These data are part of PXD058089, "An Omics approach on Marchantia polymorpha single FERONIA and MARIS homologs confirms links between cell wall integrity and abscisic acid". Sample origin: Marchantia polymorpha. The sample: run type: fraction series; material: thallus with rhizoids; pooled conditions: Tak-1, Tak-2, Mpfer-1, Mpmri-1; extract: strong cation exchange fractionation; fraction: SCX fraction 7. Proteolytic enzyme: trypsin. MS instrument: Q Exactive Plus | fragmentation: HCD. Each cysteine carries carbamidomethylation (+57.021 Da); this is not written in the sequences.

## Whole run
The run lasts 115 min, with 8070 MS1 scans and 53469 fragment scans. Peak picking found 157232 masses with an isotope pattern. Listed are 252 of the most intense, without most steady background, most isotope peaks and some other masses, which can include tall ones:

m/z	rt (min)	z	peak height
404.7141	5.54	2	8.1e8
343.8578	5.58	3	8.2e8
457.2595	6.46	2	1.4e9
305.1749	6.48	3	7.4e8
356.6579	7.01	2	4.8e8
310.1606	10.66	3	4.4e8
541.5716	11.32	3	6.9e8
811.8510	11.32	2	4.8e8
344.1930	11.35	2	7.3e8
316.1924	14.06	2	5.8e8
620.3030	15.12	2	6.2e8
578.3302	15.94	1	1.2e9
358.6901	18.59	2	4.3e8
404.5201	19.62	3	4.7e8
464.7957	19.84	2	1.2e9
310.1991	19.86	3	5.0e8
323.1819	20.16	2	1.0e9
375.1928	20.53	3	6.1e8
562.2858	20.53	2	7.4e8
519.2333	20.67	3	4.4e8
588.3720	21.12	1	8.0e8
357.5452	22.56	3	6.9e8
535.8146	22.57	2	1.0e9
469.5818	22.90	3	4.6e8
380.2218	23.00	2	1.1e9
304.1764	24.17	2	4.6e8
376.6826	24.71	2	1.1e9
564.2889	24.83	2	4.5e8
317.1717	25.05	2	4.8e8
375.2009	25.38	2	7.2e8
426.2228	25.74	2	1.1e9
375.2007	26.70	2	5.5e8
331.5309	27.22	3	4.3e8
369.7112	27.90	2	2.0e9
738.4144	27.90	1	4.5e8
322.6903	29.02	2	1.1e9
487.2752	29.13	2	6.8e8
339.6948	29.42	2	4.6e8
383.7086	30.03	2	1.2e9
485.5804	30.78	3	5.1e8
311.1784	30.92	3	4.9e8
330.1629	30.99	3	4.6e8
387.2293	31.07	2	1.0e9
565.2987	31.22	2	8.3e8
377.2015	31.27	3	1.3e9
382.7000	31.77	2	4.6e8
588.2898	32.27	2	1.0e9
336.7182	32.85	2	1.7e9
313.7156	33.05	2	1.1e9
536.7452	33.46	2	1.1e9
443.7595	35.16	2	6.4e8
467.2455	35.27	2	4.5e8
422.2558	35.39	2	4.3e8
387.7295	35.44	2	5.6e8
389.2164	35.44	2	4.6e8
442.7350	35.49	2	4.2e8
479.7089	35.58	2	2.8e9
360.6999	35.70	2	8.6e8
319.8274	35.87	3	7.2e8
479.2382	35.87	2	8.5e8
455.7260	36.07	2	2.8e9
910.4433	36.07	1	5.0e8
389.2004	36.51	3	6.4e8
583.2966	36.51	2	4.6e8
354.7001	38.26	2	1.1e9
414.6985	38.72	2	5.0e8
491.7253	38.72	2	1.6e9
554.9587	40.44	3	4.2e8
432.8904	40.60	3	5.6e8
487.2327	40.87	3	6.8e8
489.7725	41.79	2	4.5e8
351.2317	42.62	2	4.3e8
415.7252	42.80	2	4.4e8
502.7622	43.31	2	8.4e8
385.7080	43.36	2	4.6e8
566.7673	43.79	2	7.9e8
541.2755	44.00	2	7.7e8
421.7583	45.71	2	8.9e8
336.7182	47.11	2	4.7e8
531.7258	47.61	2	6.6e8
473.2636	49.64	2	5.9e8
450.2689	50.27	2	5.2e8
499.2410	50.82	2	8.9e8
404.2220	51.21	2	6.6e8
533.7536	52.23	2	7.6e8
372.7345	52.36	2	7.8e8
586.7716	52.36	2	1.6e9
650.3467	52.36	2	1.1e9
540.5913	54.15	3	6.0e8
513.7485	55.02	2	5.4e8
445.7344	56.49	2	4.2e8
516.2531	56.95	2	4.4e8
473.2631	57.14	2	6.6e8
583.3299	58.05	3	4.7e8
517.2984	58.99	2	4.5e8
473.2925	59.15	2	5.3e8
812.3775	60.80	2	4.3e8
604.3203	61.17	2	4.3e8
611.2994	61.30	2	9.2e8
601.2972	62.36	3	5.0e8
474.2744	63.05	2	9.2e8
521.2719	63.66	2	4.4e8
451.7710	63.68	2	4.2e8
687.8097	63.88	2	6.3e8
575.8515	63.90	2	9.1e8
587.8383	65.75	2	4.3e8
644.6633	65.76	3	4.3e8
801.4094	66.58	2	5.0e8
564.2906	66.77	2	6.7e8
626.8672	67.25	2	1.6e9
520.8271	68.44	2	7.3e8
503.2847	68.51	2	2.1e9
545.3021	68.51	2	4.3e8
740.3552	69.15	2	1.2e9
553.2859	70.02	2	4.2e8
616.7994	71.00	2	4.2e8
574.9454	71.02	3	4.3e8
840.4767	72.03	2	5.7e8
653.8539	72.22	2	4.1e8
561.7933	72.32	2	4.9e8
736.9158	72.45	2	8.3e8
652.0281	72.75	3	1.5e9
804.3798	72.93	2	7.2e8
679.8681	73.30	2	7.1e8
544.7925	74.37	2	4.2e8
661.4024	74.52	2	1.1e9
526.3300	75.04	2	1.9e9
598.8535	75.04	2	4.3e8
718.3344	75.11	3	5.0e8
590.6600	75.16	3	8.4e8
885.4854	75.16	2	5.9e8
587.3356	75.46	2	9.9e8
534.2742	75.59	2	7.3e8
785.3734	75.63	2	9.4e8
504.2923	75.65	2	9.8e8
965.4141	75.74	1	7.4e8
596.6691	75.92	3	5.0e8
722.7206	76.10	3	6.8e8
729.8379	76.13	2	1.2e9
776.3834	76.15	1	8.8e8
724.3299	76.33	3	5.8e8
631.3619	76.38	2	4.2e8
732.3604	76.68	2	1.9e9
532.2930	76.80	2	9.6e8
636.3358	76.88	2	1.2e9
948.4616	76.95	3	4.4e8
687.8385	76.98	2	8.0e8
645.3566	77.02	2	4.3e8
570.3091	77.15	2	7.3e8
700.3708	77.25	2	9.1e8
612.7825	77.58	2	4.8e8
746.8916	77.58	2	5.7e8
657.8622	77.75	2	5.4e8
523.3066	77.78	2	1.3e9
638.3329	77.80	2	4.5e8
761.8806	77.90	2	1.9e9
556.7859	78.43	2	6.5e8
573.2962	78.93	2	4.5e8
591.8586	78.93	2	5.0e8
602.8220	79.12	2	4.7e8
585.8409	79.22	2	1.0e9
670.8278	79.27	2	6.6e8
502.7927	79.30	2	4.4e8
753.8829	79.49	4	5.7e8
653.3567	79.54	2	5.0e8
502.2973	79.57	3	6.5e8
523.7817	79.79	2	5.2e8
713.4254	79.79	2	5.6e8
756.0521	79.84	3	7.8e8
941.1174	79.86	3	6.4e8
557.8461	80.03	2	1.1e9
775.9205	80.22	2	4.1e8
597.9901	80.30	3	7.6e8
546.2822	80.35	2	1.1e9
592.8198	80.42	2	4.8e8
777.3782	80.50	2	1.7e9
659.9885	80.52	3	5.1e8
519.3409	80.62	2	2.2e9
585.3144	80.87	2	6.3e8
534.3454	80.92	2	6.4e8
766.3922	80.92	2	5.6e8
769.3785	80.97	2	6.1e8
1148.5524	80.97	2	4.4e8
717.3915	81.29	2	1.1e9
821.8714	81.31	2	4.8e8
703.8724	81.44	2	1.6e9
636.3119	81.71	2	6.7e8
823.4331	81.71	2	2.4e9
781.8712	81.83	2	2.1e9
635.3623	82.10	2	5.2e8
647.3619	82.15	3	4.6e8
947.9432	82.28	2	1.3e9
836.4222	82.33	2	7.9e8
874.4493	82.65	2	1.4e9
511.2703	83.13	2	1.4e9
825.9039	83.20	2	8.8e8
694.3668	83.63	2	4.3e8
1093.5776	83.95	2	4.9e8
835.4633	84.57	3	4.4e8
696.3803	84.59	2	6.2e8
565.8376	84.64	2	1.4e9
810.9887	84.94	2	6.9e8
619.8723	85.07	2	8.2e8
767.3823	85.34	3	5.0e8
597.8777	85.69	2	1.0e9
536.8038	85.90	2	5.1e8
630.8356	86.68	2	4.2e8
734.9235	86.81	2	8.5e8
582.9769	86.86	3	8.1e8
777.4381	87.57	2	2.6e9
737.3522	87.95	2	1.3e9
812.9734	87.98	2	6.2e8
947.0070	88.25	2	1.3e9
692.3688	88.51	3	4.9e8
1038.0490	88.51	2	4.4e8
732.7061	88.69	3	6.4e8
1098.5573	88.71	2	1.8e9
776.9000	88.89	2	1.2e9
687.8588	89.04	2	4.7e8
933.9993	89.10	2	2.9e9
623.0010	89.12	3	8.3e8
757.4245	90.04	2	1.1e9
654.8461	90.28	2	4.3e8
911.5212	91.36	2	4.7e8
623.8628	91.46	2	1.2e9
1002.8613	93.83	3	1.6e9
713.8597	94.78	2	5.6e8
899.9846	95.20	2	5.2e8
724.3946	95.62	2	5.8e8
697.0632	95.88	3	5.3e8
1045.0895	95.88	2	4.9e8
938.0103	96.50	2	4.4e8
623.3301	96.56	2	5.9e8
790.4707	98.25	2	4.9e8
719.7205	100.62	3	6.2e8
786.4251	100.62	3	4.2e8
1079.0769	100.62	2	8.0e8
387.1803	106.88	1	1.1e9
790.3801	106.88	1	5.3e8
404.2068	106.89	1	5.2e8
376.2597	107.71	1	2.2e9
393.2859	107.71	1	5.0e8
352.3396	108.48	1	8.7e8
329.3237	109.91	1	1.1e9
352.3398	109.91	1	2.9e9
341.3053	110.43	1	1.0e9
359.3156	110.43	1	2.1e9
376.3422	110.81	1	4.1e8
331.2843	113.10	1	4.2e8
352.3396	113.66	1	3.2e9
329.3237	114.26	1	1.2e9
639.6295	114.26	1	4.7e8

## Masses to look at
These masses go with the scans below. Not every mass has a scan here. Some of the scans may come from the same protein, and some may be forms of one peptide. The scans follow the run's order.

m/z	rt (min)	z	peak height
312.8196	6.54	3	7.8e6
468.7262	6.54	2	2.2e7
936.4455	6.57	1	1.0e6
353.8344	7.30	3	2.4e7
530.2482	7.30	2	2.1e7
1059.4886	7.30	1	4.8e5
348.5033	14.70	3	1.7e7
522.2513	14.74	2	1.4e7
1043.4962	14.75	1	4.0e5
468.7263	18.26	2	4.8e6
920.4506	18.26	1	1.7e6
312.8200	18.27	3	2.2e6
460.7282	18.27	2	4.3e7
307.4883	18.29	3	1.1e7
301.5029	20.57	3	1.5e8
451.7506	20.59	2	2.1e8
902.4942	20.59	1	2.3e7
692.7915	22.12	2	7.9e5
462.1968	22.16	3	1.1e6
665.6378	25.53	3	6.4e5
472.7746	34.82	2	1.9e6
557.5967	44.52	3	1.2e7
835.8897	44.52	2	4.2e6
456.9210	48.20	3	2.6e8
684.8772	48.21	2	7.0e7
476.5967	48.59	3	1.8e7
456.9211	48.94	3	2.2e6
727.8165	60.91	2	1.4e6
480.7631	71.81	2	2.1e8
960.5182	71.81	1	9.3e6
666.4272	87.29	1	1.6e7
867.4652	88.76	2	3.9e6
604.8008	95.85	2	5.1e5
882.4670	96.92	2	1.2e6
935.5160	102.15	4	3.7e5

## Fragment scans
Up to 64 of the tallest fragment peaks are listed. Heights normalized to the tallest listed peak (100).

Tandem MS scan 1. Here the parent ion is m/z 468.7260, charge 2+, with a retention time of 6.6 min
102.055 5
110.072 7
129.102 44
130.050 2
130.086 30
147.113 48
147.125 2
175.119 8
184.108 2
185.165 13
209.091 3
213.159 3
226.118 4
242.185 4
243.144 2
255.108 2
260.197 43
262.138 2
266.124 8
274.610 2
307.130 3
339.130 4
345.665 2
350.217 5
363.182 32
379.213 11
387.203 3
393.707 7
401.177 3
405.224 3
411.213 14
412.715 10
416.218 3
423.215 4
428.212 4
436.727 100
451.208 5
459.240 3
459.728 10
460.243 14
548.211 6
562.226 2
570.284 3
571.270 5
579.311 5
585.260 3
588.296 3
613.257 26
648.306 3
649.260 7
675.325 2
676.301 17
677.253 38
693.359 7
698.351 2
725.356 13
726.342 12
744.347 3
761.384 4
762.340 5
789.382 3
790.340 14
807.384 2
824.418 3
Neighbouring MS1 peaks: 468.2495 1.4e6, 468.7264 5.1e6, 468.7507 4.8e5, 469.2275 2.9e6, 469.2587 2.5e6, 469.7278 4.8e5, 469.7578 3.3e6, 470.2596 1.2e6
Candidates, best first: {"DREM[Oxidation]ELK": "98%"}
From: Clp R domain-containing protein (AXG93_2584s1030, A0A176VGI2)
Peak assignments:
prec-CH4SO 2+ 436.727
y1 147.113
y1-H2O 129.102
y2 260.197
b5 677.253
y1-NH3 130.086
b5-CH4SO 613.257
b6 790.340
y6 2+ 411.213
b6-CH4SO 726.342
y6-CH4SO 2+ 379.213
a5 649.260
b4 548.211
imm. E 102.055
a6 762.340
y2-H2O 242.185
b5 2+ 339.130
b3 401.177
b4 2+ 274.610
b2-NH3 255.108
internal REM[Oxidation]E 562.226

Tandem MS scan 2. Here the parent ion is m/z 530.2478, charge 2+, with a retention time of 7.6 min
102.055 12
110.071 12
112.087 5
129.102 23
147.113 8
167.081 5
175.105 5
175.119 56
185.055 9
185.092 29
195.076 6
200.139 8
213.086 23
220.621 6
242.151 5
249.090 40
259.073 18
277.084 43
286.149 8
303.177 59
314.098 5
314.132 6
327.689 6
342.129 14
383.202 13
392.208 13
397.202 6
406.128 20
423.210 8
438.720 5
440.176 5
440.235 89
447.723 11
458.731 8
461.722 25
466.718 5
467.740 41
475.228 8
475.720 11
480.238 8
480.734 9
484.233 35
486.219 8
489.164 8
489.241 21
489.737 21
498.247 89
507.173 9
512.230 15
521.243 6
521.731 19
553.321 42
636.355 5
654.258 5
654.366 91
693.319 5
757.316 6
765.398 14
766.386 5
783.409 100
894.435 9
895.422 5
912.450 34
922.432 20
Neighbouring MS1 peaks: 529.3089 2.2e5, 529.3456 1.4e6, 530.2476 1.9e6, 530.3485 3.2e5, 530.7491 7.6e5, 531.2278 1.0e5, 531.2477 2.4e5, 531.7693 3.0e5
Candidates, best first: {"M[Oxidation]EETLHQR": "99%"}
From: Clp R domain-containing protein (AXG93_2584s1030, A0A176VGI2)
Peak assignments:
y6 783.409
y5 654.366
prec-CH4SO 2+ 498.247
y3 440.235
y2 303.177
y1 175.119
b2 277.084
y4 553.321
a2 249.090
y7 912.450
b2-CH4SO 213.086
b3 406.128
prec-NH3 2+ 521.731
b2-H2O 259.073
y6-H2O 765.398
b3-CH4SO 342.129
y6 2+ 392.208
y6-H2O 2+ 383.202
imm. E 102.055
imm. H 110.071
y7-H2O 2+ 447.723
y7-H2O 894.435
b4 507.173
b4-H2O 489.164
y3-NH3 423.210
y2-NH3 286.149
b6 757.316
y5 2+ 327.689
prec-H2O 2+ 521.243
imm. R-NH3 112.087
y5-H2O 636.355
y6-NH3 766.386
y7-NH3 895.422
b6-CH4SO 693.319

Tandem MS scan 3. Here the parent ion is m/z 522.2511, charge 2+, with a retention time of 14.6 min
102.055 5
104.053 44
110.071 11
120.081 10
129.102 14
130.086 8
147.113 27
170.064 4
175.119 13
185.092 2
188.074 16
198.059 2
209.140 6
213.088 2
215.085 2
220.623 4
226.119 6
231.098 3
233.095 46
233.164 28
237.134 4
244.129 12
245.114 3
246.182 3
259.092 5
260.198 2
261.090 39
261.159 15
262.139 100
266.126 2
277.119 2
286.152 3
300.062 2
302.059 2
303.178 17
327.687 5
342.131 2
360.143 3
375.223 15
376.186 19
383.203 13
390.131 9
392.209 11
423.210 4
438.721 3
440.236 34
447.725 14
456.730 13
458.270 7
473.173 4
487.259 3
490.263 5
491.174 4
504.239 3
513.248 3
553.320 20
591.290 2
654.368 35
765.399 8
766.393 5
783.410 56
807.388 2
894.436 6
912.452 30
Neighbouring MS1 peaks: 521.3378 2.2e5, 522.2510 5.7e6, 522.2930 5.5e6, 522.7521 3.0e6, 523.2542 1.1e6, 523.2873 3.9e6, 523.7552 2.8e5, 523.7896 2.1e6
Relative to scan 2, this peptide measures about 15.99 Da lighter. Shared peaks include scan 2's y2, y3, y4, y5, y5 2+, y6, y6 2+ and y7. Moved by the same mass: scan 2's b2 to 261.090, b3 to 390.131.
Candidates, best first: {"MEETLHQR": "99%"}
From: Clp R domain-containing protein (AXG93_2584s1030, A0A176VGI2)
Peak assignments:
y6 783.410
a2 233.095
imm. M 104.053
b2 261.090
y5 654.368
y3 440.236
y7 912.452
y4 553.320
y2 303.178
y7-H2O 2+ 447.725
y6-H2O 2+ 383.203
y1 175.119
y7 2+ 456.730
imm. H 110.071
y6 2+ 392.209
b3 390.131
y6-H2O 765.399
y7-H2O 894.436
y5 2+ 327.687
imm. E 102.055
internal EE 259.092
y3-NH3 423.210
b4-H2O 473.173
internal EET 360.143
y2-NH3 286.152
prec-H2O 2+ 513.248
internal ET 231.098
internal EET-H2O 342.131
internal HQ 266.126
internal ET-H2O 213.088

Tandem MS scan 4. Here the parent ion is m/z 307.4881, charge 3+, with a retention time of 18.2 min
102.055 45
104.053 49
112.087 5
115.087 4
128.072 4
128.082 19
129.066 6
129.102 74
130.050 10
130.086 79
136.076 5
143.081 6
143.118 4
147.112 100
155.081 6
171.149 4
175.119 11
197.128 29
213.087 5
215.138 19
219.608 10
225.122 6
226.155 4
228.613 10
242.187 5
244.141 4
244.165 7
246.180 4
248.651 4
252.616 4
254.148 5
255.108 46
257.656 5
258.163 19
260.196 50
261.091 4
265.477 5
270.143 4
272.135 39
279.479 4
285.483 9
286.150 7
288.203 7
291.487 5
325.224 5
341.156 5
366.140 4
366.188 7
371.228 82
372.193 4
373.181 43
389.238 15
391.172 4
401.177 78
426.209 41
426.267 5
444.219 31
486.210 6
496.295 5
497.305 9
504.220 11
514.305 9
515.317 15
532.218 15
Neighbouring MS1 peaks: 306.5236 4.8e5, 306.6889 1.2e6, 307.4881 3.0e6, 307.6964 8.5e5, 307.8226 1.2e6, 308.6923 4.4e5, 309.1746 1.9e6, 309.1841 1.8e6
Compared with scan 1, the neutral mass is about 15.99 Da lighter. Recurring here: scan 1's b3, y1 and y2. Moved by the same mass: that scan's b4 to 532.218.
Candidates, best first: {"DREMELK": "98%"}
From: Clp R domain-containing protein (AXG93_2584s1030, A0A176VGI2)
Peak assignments:
y1 147.112
y3-H2O 371.228
y1-NH3 130.086
b3 401.177
y1-H2O 129.102
y2 260.196
imm. M 104.053
b2-NH3 255.108
imm. E 102.055
a3 373.181
b2 272.135
y3 389.238
b4 532.218
a4 504.220
internal RE 286.150
imm. R-NH3 112.087
y2-H2O 242.187
internal EM 261.091
a2 244.141

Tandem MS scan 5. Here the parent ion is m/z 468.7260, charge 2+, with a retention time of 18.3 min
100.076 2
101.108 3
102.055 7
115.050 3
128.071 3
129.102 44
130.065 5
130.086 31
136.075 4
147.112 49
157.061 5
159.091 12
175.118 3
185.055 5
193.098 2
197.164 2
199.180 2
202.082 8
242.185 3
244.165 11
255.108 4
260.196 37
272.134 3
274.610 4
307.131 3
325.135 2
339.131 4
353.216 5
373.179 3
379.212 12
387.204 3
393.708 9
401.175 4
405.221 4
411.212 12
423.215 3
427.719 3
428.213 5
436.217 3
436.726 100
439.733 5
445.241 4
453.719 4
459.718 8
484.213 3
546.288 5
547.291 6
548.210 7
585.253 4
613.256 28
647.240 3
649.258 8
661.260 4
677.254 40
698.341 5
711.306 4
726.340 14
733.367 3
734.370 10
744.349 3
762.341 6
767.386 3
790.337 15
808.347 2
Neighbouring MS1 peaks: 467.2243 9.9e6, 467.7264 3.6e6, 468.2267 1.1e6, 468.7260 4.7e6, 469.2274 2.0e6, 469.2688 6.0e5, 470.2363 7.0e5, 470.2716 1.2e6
Same precursor as scan 1, but 12 min later. Shared peaks include that scan's b4, b4 2+, b5, b5 2+, b6, y1, y2 and y6 2+.
Candidates, best first: {"DREM[Oxidation]ELK": "99%"}
From: Clp R domain-containing protein (AXG93_2584s1030, A0A176VGI2)
Peak assignments:
prec-CH4SO 2+ 436.726
y1 147.112
y1-H2O 129.102
b5 677.254
y2 260.196
y1-NH3 130.086
b5-CH4SO 613.256
b6 790.337
b6-CH4SO 726.340
y6 2+ 411.212
y6-CH4SO 2+ 379.212
a5 649.258
prec-H2O 2+ 459.718
imm. E 102.055
b4 548.210
a6 762.341
b4 2+ 274.610
b3 401.175
b2-NH3 255.108
b5 2+ 339.131
b2 272.134
y2-H2O 242.185
a3 373.179
imm. K 101.108
b4-CH4SO 484.213

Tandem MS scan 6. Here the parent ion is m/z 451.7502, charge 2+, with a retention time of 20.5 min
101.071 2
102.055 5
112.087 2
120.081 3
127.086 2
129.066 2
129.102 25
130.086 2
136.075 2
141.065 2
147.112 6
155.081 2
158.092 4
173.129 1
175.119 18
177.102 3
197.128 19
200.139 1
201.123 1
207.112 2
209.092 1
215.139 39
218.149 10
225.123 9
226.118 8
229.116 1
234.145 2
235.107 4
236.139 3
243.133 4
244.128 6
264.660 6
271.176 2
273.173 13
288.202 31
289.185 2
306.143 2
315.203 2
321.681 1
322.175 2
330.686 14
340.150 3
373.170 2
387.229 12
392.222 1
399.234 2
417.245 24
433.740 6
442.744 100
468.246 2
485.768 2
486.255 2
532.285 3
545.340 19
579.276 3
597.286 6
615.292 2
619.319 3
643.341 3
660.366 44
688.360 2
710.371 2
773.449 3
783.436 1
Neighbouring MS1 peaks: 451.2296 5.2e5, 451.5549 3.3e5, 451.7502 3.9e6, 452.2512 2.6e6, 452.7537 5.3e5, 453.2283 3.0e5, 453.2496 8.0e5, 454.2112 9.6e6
Candidates, best first: {"ELDKELR": "99%"}
From: Clp R domain-containing protein (AXG93_2584s1030, A0A176VGI2)
Peak assignments:
prec-H2O 2+ 442.744
y5 660.366
a2 215.139
y2 288.202
y3 417.245
y4 545.340
y1 175.119
y5 2+ 330.686
y4 2+ 273.173
y6 2+ 387.229
b2-H2O 225.123
b5-H2O 597.286
internal DK 244.128
y4-NH3 2+ 264.660
a1 102.055
b2 243.133
y1-NH3 158.092
y5-NH3 643.341
y6 773.449
b3-H2O 340.150
y3-H2O 399.234
b6-H2O 710.371
y5-NH3 2+ 322.175
b4 486.255
imm. R-NH3 112.087
b4-H2O 468.246
internal DKE 373.170
b5 615.292
y2-NH3 271.176
y5-H2O 2+ 321.681
internal LD 229.116
internal LD-CO 201.123

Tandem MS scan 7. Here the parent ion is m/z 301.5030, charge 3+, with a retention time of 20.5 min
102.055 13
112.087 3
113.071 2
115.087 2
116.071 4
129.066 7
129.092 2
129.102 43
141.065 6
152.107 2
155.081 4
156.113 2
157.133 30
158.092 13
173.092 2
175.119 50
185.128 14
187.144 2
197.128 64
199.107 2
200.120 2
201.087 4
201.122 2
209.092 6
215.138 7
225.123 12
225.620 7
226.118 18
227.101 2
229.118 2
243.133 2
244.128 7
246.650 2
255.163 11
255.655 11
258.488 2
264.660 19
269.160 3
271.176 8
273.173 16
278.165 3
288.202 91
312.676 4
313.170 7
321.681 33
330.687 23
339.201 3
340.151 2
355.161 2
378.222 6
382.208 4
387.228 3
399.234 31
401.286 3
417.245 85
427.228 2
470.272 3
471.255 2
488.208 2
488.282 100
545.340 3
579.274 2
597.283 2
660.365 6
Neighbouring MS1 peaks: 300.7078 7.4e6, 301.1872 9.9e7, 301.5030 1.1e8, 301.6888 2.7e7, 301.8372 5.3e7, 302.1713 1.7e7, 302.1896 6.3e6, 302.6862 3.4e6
The same neutral mass as scan 6, in a different charge state and at about the same time. The peaks in common include that scan's y1, y2, y3, y4, y4 2+, y5, y5 2+ and y6 2+.
Candidates, best first: {"ELDKELR": "99%"}
From: Clp R domain-containing protein (AXG93_2584s1030, A0A176VGI2)
Peak assignments:
y2 288.202
y3 417.245
y1 175.119
y5-H2O 2+ 321.681
y3-H2O 399.234
y5 2+ 330.687
y4-NH3 2+ 264.660
y4 2+ 273.173
y1-NH3 158.092
a1 102.055
b2-H2O 225.123
y2-NH3 271.176
a2 215.138
internal DK 244.128
y5 660.365
y6-H2O 2+ 378.222
y4 545.340
y6 2+ 387.228
imm. R-NH3 112.087
internal LD 229.118
internal LD-CO 201.122
y3-H2O 2+ 200.120
b3-H2O 340.151
b5-H2O 597.283
y6 3+ 258.488
b2 243.133

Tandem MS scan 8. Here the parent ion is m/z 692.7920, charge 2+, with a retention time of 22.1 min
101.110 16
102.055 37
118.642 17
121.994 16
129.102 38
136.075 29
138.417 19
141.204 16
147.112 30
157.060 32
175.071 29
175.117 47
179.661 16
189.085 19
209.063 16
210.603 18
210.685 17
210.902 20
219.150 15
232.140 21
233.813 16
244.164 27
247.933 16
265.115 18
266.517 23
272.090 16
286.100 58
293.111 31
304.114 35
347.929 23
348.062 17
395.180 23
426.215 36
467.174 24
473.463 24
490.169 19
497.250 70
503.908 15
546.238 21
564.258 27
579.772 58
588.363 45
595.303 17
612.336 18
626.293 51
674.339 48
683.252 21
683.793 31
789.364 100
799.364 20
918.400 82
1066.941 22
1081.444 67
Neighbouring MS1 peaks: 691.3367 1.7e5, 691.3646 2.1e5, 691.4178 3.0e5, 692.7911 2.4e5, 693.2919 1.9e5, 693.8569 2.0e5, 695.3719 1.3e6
Candidates, best first: {"SSEYEYEAGHGR": "99%"}
From: Uncharacterized protein (AXG93_492s1120, A0A176W5Y7)
Peak assignments:
y7 789.364
y8 918.400
y5 497.250
y9 1081.444
b3-H2O 286.100
y6 626.293
y1 175.117
imm. E 102.055
y4 426.215
b3 304.114
b2-H2O 157.060
prec-H2O 2+ 683.793
internal EY 293.111
b2 175.071
imm. Y 136.075
b4 467.174
y7 2+ 395.180
y2 232.140
internal EY-CO 265.115

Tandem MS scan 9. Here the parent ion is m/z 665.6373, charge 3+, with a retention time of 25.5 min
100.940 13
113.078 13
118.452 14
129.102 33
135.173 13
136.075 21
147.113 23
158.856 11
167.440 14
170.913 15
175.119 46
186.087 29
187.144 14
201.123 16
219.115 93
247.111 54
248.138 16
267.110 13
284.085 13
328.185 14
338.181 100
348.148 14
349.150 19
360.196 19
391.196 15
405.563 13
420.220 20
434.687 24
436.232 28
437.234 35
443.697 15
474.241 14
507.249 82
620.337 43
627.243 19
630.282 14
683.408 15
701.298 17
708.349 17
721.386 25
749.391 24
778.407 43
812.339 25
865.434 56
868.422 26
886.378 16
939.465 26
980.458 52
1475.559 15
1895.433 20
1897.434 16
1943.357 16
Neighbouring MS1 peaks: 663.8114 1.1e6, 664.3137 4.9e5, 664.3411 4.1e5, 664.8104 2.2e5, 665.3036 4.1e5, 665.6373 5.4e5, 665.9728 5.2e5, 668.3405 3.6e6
Candidates, best first: {"QFSHGSGQGQDSGTLSSGTR via the M+1 peak": "99%"}
From: Ethanolamine-phosphate cytidylyltransferase (AXG93_1275s1380, A0A176VM89)
Peak assignments:
y5 507.249
y9 865.434
y10 980.458
y1 175.119
y8 778.407
y6 620.337
b8-NH3 812.339
y7 721.386
b9-H2O 2+ 434.687
y4 420.220
b6-NH3 627.243
b7 701.298
a2 248.138
b9 886.378
b9 2+ 443.697

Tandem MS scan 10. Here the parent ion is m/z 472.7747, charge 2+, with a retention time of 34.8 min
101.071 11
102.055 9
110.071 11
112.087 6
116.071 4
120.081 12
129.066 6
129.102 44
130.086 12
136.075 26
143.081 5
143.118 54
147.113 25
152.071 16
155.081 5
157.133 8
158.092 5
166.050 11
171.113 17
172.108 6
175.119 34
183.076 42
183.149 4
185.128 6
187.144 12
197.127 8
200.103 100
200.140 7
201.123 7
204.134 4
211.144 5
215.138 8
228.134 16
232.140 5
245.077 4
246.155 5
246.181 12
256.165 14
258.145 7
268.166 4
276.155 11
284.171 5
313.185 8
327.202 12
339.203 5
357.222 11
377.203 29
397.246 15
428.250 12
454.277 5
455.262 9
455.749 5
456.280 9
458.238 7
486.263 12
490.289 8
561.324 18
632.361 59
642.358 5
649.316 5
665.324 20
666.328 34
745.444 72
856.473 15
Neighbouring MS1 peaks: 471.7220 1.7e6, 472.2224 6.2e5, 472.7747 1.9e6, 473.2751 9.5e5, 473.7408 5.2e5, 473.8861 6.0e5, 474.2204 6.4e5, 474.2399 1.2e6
Candidates, best first: {"AQIAAITEK": "99%"}
From: Clp R domain-containing protein (AXG93_2584s1030, A0A176VGI2)
Peak assignments:
b2 200.103
y7 745.444
y6 632.361
y1-H2O 129.102
b2-NH3 183.076
y3 377.203
y1 147.113
y5 561.324
y8-NH3 856.473
internal IAA 256.165
y1-NH3 130.086
y8-H2O 2+ 428.250
internal IT-CO 187.144
imm. Q 101.071
y2 276.155
imm. E 102.055
b5 455.262
y4 490.289
internal IA-CO 157.133
internal IT 215.138
internal IT-H2O 197.127
b3 313.185
y2-H2O 258.145
internal IA 185.128
a2 172.108
internal AA 143.081

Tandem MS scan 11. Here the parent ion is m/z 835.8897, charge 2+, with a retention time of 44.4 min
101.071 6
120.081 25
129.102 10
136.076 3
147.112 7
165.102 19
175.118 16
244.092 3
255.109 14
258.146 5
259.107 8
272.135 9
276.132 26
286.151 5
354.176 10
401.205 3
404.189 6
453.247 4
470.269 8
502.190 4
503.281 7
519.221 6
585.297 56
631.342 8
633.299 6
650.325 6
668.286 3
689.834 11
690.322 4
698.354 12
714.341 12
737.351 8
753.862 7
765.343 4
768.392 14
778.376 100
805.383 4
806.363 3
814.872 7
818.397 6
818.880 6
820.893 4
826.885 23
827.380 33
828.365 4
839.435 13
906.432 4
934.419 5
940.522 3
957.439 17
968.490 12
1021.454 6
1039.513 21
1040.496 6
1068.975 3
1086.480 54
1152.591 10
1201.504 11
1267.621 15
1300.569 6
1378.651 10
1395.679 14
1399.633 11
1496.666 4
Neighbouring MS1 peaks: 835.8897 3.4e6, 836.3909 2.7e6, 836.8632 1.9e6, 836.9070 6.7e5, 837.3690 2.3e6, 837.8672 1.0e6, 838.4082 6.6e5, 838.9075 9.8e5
Candidates, best first: {"DRVVDEGYSPSYGAR": "99%"}
From: Clp R domain-containing protein (AXG93_2584s1030, A0A176VGI2)
Peak assignments:
y14 2+ 778.376
b5 585.297
y10 1086.480
prec-NH3 2+ 827.380
prec-H2O 2+ 826.885
y9 957.439
y1 175.118
b2-NH3 255.109
b6 714.341
y11 1201.504
y13 1399.633
b3-NH3 354.176
b2 272.135
b4 470.269
y7 737.351
y12 1300.569
y6 650.325
b9 1021.454
y6-NH3 633.299
y3-NH3 286.151
b8 934.419
a8 906.432
b14 1496.666
b4-NH3 453.247
imm. Y 136.076

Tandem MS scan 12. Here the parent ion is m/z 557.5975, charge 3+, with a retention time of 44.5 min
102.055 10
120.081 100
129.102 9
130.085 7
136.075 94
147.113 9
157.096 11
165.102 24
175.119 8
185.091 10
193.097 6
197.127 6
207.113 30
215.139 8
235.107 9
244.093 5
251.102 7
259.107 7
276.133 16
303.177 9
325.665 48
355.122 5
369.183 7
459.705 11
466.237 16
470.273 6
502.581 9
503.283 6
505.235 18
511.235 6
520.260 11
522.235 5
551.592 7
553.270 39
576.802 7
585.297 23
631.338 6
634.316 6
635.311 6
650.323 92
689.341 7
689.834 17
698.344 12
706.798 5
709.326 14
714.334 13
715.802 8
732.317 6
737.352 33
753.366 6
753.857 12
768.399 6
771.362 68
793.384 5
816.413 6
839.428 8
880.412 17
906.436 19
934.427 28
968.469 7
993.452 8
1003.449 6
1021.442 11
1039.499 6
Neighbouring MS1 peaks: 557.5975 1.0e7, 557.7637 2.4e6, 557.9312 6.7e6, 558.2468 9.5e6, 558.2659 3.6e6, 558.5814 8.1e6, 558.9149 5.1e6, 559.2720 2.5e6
Same neutral mass as scan 11, in a different charge state and at about the same time. The peaks in common include that scan's b4, b5, b6, b8, b9, y1, y6 and y7.
Candidates, best first: {"DRVVDEGYSPSYGAR": "99%"}
From: Clp R domain-containing protein (AXG93_2584s1030, A0A176VGI2)
Peak assignments:
imm. Y 136.075
y6 650.323
b7 771.362
y6 2+ 325.665
y5 553.270
y7 737.352
b8 934.427
b5 585.297
y4 466.237
b6 714.334
internal SP-CO 157.096
b9 1021.442
internal SP 185.091
imm. E 102.055
y3 303.177
y1 175.119
y7 2+ 369.183
prec-H2O 3+ 551.592
internal YS 251.102
b9 2+ 511.235
b4 470.273
b9-H2O 1003.449

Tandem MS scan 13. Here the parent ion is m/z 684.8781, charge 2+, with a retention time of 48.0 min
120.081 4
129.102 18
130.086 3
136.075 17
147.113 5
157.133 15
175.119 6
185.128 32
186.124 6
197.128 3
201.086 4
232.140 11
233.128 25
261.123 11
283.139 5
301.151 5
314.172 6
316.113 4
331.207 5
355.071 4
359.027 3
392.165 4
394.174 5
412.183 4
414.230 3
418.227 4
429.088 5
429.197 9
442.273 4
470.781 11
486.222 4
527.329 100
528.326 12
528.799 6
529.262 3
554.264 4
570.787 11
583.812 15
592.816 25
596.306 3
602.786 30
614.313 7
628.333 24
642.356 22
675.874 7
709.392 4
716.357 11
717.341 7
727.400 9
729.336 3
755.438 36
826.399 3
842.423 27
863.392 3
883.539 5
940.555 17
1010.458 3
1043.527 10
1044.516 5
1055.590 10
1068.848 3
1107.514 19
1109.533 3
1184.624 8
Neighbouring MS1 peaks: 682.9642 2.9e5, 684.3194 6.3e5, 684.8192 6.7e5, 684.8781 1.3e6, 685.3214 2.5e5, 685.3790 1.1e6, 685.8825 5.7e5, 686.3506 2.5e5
Candidates, best first: {"LAEDGKLDPVVGR": "99%"}
From: Clp R domain-containing protein (AXG93_2584s1030, A0A176VGI2)
Peak assignments:
y5 527.329
y7 755.438
b2 185.128
b8 842.423
y11 2+ 592.816
y12 2+ 628.333
y6 642.356
y9 940.555
a2 157.133
y11-H2O 2+ 583.812
y2 232.140
y9 2+ 470.781
y10 1055.590
b7 727.400
b4 429.197
y11 1184.624
prec-H2O 2+ 675.874
b6 614.313
b3 314.172
y1 175.119
internal GK 186.124
internal DGK 301.151
y3 331.207
y8 883.539
internal AED 316.113
y8 2+ 442.273
internal AE 201.086
b7-H2O 709.392
b5 486.222
b6-H2O 596.306
internal PV 197.128

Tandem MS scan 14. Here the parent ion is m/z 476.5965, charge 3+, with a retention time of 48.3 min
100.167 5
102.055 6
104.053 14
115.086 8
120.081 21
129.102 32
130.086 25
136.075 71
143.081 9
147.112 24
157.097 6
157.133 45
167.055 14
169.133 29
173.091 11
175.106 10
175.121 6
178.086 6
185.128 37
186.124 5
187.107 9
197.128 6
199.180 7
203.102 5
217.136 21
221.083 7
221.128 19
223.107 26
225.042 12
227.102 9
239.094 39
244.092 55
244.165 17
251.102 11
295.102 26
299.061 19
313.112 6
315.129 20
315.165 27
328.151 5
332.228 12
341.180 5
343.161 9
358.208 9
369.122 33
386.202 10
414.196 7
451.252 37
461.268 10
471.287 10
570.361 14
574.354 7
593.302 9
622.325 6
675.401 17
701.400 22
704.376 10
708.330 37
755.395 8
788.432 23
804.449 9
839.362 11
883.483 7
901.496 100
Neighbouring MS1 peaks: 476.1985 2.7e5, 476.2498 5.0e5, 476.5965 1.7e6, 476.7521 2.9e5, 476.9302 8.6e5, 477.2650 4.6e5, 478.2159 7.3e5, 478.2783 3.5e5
Candidates, best first: {"IAAGDVPETIEGKK": "99%"}
From: Clp R domain-containing protein (AXG93_2584s1030, A0A176VGI2)
Peak assignments:
y8 901.496
internal AGD 244.092
a2 157.133
b2 185.128
y8 2+ 451.252
y1-H2O 129.102
internal EGK 315.165
y1-NH3 130.086
y1 147.112
internal AAGD 315.129
y6 675.401
y3 332.228
y4 461.268
internal AGDV 343.161
y7 804.449
y8-H2O 883.483
y5 574.354
y12 2+ 622.325
imm. E 102.055
internal PET 328.151

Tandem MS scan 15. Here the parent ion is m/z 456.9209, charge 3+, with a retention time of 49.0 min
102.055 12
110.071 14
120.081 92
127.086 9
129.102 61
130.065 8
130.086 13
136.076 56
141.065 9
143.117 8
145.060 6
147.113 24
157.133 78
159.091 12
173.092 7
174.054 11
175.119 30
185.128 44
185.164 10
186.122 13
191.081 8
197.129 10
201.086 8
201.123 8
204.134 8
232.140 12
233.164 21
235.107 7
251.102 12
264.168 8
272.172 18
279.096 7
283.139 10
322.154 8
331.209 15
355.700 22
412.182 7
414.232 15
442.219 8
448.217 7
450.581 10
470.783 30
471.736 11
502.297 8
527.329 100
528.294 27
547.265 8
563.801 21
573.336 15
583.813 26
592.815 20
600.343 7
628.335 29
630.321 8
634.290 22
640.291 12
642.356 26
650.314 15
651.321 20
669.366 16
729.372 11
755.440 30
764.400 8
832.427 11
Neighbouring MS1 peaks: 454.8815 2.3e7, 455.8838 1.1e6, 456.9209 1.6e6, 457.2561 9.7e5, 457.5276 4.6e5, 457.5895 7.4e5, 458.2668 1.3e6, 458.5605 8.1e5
The same neutral mass as scan 13, in a different charge state. The peaks in common include that scan's y2, y3, y5, y6, y7, y9 2+, y11 2+ and y12 2+.
Candidates, best first: {"LAEDGKLDPVVGR": "99%"}
From: Clp R domain-containing protein (AXG93_2584s1030, A0A176VGI2)
Peak assignments:
y5 527.329
a2 157.133
b2 185.128
y7 755.440
y1 175.119
y9 2+ 470.783
y12 2+ 628.335
y10 2+ 528.294
y11-H2O 2+ 583.813
y6 642.356
y11 2+ 592.815
y3 331.209
internal DGKL 414.232
y2 232.140
imm. E 102.055
y5 2+ 264.168

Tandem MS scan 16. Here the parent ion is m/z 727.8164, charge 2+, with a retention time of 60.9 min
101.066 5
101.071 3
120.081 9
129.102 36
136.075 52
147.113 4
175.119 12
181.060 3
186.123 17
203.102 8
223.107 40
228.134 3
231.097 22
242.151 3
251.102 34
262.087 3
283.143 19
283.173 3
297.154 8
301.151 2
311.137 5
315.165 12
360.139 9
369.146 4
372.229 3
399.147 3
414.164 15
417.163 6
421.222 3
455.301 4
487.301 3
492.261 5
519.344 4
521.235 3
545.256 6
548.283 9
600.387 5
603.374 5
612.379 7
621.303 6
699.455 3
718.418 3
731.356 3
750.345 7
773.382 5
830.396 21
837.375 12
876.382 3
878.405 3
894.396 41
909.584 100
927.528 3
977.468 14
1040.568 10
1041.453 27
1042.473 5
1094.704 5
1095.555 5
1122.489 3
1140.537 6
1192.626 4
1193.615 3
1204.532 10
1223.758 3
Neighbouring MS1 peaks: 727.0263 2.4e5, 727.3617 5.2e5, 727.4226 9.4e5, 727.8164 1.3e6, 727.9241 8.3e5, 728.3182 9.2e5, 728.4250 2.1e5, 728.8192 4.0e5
Candidates, best first: {"SYYFGSEEAM[Oxidation]VR": "99%"}
From: Clp R domain-containing protein (AXG93_2584s1030, A0A176VGI2)
Peak assignments:
imm. Y 136.075
y8 894.396
a2 223.107
b2 251.102
y9 1041.453
y8-CH4SO 830.396
b3 414.164
y9-CH4SO 977.468
y7 837.375
y1 175.119
y10 1204.532
imm. F 120.081
y6 750.345
internal SEEA 417.163
y10-CH4SO 1140.537
y5 621.303
y4 492.261
y7-CH4SO 773.382
y9 2+ 521.235
y3 421.222
y8-H2O 876.382

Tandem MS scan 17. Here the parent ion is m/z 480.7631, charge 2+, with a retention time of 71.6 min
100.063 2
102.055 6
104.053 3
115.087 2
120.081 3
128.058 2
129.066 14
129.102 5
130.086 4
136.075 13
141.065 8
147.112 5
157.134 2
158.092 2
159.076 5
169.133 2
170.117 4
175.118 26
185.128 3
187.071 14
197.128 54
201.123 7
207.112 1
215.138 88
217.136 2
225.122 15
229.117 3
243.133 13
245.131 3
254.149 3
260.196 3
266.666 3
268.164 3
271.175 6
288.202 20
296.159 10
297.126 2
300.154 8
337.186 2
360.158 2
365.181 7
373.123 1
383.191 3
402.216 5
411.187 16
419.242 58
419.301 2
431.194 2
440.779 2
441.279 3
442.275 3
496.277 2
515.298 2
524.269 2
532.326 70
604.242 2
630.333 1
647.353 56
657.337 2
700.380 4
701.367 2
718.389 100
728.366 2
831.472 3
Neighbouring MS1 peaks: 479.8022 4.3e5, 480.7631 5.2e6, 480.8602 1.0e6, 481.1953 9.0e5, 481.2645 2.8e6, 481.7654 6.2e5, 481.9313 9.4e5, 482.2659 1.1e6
Candidates, best first: {"EIADIMLR": "99%"}
From: Clp R domain-containing protein (AXG93_2584s1030, A0A176VGI2)
Peak assignments:
y6 718.389
a2 215.138
y4 532.326
y3 419.242
y5 647.353
y1 175.118
y2 288.202
b4-H2O 411.187
b2-H2O 225.122
internal AD 187.071
b2 243.133
b3-H2O 296.159
internal IAD 300.154
internal DI-CO 201.123
a1 102.055
y2-NH3 271.175
y3-NH3 402.216
internal AD-CO 159.076
y6-H2O 700.380
imm. M 104.053
y4 2+ 266.666
internal DI 229.117
y7 831.472
internal IA 185.128
internal IM 245.131
internal IM-CO 217.136
b5-H2O 524.269
internal ADIM 431.194
y1-NH3 158.092
y6-NH3 701.367
y4-NH3 515.298
internal DIM 360.158
internal IA-CO 157.134

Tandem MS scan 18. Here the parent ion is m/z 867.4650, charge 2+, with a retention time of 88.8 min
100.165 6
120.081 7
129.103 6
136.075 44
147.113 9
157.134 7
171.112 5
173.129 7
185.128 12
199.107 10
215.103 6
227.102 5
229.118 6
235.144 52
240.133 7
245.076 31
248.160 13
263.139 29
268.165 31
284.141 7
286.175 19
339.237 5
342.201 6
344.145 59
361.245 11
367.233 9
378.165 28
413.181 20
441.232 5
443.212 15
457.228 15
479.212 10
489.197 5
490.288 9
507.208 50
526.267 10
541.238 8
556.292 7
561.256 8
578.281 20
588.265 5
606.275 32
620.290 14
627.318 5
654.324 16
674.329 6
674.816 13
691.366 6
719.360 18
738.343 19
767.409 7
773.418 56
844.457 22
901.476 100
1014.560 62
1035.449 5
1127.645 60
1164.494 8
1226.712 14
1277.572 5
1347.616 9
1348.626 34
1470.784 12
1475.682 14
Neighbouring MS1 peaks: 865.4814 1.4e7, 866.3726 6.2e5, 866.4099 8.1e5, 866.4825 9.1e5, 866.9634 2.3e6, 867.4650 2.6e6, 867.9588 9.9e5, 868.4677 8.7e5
Candidates, best first: {"YVDEVIIGAPWEITK via the M+1 peak": "99%"}
From: Ethanolamine-phosphate cytidylyltransferase (AXG93_1275s1380, A0A176VM89)
Peak assignments:
y8 901.476
y9 1014.560
y10 1127.645
internal VDE 344.145
y6 773.418
a2 235.144
b4 507.208
imm. Y 136.075
b5 606.275
internal DE 245.076
b2 263.139
b3 378.165
y7 844.457
internal PWE 413.181
a5 578.281
b6 719.360
internal DEVI 457.228
internal VDEV 443.212
y11 1226.712
y2 248.160
y13 1470.784
y3 361.245
a4 479.212
internal PWEI 526.267
y4 490.288
y1 147.113
internal PW 284.141
internal EV 229.118
y1-H2O 129.103
internal EVI 342.201
internal VD 215.103
a6 691.366
b5-H2O 588.265
internal IG 171.112
b4-H2O 489.197

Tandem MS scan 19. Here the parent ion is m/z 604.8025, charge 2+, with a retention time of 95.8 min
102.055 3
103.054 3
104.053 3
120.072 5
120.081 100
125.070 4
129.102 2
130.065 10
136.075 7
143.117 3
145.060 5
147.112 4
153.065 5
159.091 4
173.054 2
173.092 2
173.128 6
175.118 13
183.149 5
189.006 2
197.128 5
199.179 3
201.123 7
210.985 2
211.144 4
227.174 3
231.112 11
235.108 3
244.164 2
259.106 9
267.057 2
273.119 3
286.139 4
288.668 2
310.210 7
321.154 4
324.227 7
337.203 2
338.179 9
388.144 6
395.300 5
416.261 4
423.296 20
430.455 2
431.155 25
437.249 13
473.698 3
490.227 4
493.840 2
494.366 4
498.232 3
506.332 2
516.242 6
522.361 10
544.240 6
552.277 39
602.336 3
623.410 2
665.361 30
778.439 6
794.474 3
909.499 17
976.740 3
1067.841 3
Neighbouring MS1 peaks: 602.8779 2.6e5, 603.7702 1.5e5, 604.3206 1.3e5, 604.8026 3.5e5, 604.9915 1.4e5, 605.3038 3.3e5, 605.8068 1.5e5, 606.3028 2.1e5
Candidates, best first: none found

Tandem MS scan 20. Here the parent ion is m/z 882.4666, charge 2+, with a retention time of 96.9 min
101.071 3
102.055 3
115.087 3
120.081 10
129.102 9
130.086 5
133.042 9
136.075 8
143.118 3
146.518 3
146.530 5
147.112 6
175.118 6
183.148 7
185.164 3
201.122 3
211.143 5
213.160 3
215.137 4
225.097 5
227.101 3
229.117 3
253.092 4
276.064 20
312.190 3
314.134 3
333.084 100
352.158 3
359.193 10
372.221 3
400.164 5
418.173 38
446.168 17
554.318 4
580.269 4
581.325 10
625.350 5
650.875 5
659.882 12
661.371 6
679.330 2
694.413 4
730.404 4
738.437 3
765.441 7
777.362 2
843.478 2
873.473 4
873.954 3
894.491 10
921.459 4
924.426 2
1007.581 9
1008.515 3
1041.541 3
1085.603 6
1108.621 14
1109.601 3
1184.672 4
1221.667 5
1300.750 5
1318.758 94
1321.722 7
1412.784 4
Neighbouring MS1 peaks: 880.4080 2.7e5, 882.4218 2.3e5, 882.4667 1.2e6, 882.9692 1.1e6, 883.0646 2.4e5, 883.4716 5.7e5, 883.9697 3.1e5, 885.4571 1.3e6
Candidates, best first: {"CDGLPLTLEAIGTYLK": "99%"}
From: HNL class nucleotide-binding site protein (I3VLG6)
Peak assignments:
b3 333.084
y12 1318.758
a4 418.173
b2 276.064
b4 446.168
y10 1108.621
y12 2+ 659.882
y5 581.325
y8 894.491
a1 133.042
y1-H2O 129.102
y9 1007.581
imm. Y 136.075
internal LP-CO 183.148
y7 765.441
y1 147.112
y1-NH3 130.086
y12-H2O 2+ 650.875
y12-H2O 1300.750
internal PLTLEA 625.350
internal LP 211.143
internal PLTLE 554.318
y6 694.413
internal LT 215.137
internal PLT 312.190
imm. E 102.055
prec-NH3 2+ 873.954

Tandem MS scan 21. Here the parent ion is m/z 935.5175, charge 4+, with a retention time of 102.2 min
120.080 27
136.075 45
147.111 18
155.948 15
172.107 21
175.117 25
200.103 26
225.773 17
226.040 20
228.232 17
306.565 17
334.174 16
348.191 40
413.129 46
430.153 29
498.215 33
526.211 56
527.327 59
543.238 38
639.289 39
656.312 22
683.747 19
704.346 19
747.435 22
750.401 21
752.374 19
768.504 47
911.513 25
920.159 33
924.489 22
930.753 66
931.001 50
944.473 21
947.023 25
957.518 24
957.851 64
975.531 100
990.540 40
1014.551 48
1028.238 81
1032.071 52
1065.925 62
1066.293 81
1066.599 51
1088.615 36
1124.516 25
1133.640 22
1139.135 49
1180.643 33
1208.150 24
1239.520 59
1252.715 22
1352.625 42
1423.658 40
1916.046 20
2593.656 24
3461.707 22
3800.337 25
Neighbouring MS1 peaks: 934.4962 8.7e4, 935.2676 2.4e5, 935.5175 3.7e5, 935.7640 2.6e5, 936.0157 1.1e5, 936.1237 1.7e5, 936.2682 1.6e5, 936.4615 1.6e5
Candidates, best first: {"QADDIILVIDEVHTLIGAGAAEGAIDAANILKPALAR via the M+1 peak": "90%"}
From: Clp R domain-containing protein (AXG93_2584s1030, A0A176VGI2)
Peak assignments:
y21 2+ 975.531
y31 3+ 1028.238
prec-H2O 4+ 930.753
y29 3+ 13C 957.851
y32 3+ 1065.925
y5 527.327
b5-NH3 526.211
y22 2+ 1032.071
prec-NH3 4+ 931.001
y24 2+ 1139.135
y7 768.504
b4-NH3 413.129
y30 3+ 990.540
b6-NH3 639.289
b5 543.238
y23 2+ 1088.615
b4 430.153
b2 200.103
y19 2+ 911.513
y1 175.117
y20 2+ 947.023
y29 3+ 957.518
y15 2+ 747.435
y12 1252.715
b6 656.312
a2 172.107
b7-NH3 752.374

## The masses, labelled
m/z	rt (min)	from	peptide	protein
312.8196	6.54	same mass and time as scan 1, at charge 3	DREM[Oxidation]ELK	Clp R domain-containing protein (A0A176VGI2)
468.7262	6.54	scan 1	DREM[Oxidation]ELK	Clp R domain-containing protein (A0A176VGI2)
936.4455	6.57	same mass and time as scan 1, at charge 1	DREM[Oxidation]ELK	Clp R domain-containing protein (A0A176VGI2)
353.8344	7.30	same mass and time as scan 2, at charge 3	M[Oxidation]EETLHQR	Clp R domain-containing protein (A0A176VGI2)
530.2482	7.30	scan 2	M[Oxidation]EETLHQR	Clp R domain-containing protein (A0A176VGI2)
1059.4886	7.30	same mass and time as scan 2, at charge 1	M[Oxidation]EETLHQR	Clp R domain-containing protein (A0A176VGI2)
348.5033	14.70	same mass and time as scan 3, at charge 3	MEETLHQR	Clp R domain-containing protein (A0A176VGI2)
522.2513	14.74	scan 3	MEETLHQR	Clp R domain-containing protein (A0A176VGI2)
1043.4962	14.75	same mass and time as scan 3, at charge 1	MEETLHQR	Clp R domain-containing protein (A0A176VGI2)
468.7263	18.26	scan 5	DREM[Oxidation]ELK	Clp R domain-containing protein (A0A176VGI2)
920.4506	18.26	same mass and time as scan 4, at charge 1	DREMELK	Clp R domain-containing protein (A0A176VGI2)
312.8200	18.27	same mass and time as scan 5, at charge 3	DREM[Oxidation]ELK	Clp R domain-containing protein (A0A176VGI2)
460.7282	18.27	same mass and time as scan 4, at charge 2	DREMELK	Clp R domain-containing protein (A0A176VGI2)
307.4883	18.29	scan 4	DREMELK	Clp R domain-containing protein (A0A176VGI2)
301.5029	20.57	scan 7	ELDKELR	Clp R domain-containing protein (A0A176VGI2)
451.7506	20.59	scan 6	ELDKELR	Clp R domain-containing protein (A0A176VGI2)
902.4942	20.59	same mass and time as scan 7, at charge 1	ELDKELR	Clp R domain-containing protein (A0A176VGI2)
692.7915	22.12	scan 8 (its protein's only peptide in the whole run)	SSEYEYEAGHGR	Uncharacterized protein (A0A176W5Y7) (rests on one peptide)
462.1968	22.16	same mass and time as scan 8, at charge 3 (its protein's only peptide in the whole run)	SSEYEYEAGHGR	Uncharacterized protein (A0A176W5Y7) (rests on one peptide)
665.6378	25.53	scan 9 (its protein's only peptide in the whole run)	QFSHGSGQGQDSGTLSSGTR via the M+1 peak	Ethanolamine-phosphate cytidylyltransferase (A0A176VM89) (rests on one peptide)
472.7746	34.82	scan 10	AQIAAITEK	Clp R domain-containing protein (A0A176VGI2)
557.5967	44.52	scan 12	DRVVDEGYSPSYGAR	Clp R domain-containing protein (A0A176VGI2)
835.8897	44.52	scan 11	DRVVDEGYSPSYGAR	Clp R domain-containing protein (A0A176VGI2)
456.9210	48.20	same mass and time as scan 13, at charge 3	LAEDGKLDPVVGR	Clp R domain-containing protein (A0A176VGI2)
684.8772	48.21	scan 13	LAEDGKLDPVVGR	Clp R domain-containing protein (A0A176VGI2)
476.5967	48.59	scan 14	IAAGDVPETIEGKK	Clp R domain-containing protein (A0A176VGI2)
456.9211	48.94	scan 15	LAEDGKLDPVVGR	Clp R domain-containing protein (A0A176VGI2)
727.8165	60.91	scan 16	SYYFGSEEAM[Oxidation]VR	Clp R domain-containing protein (A0A176VGI2)
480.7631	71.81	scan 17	EIADIMLR	Clp R domain-containing protein (A0A176VGI2)
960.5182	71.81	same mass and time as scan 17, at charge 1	EIADIMLR	Clp R domain-containing protein (A0A176VGI2)
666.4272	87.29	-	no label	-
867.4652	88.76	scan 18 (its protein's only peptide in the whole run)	YVDEVIIGAPWEITK via the M+1 peak	Ethanolamine-phosphate cytidylyltransferase (A0A176VM89) (rests on one peptide)
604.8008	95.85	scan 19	no label	-
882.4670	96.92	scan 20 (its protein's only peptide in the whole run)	CDGLPLTLEAIGTYLK	HNL class nucleotide-binding site protein (I3VLG6) (rests on one peptide)
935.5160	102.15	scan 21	QADDIILVIDEVHTLIGAGAAEGAIDAANILKPALAR via the M+1 peak	Clp R domain-containing protein (A0A176VGI2)

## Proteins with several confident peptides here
- Scans 1, 2, 3, 4, 5, 6, 7, 10, 11, 12, 13, 14, 15, 16, 17 and 21: 10 peptides of Clp R domain-containing protein (AXG93_2584s1030, A0A176VGI2). These scans cover residues 474-486, 526-539, 571-607, 716-722, 745-760, 809-816, 867-878, 1031-1038 and 1059-1073 of its 1135 residues.
- Scans 9 and 18: 2 peptides of Ethanolamine-phosphate cytidylyltransferase (AXG93_1275s1380, A0A176VM89). These scans cover residues 337-356 and 445-459 of its 547 residues.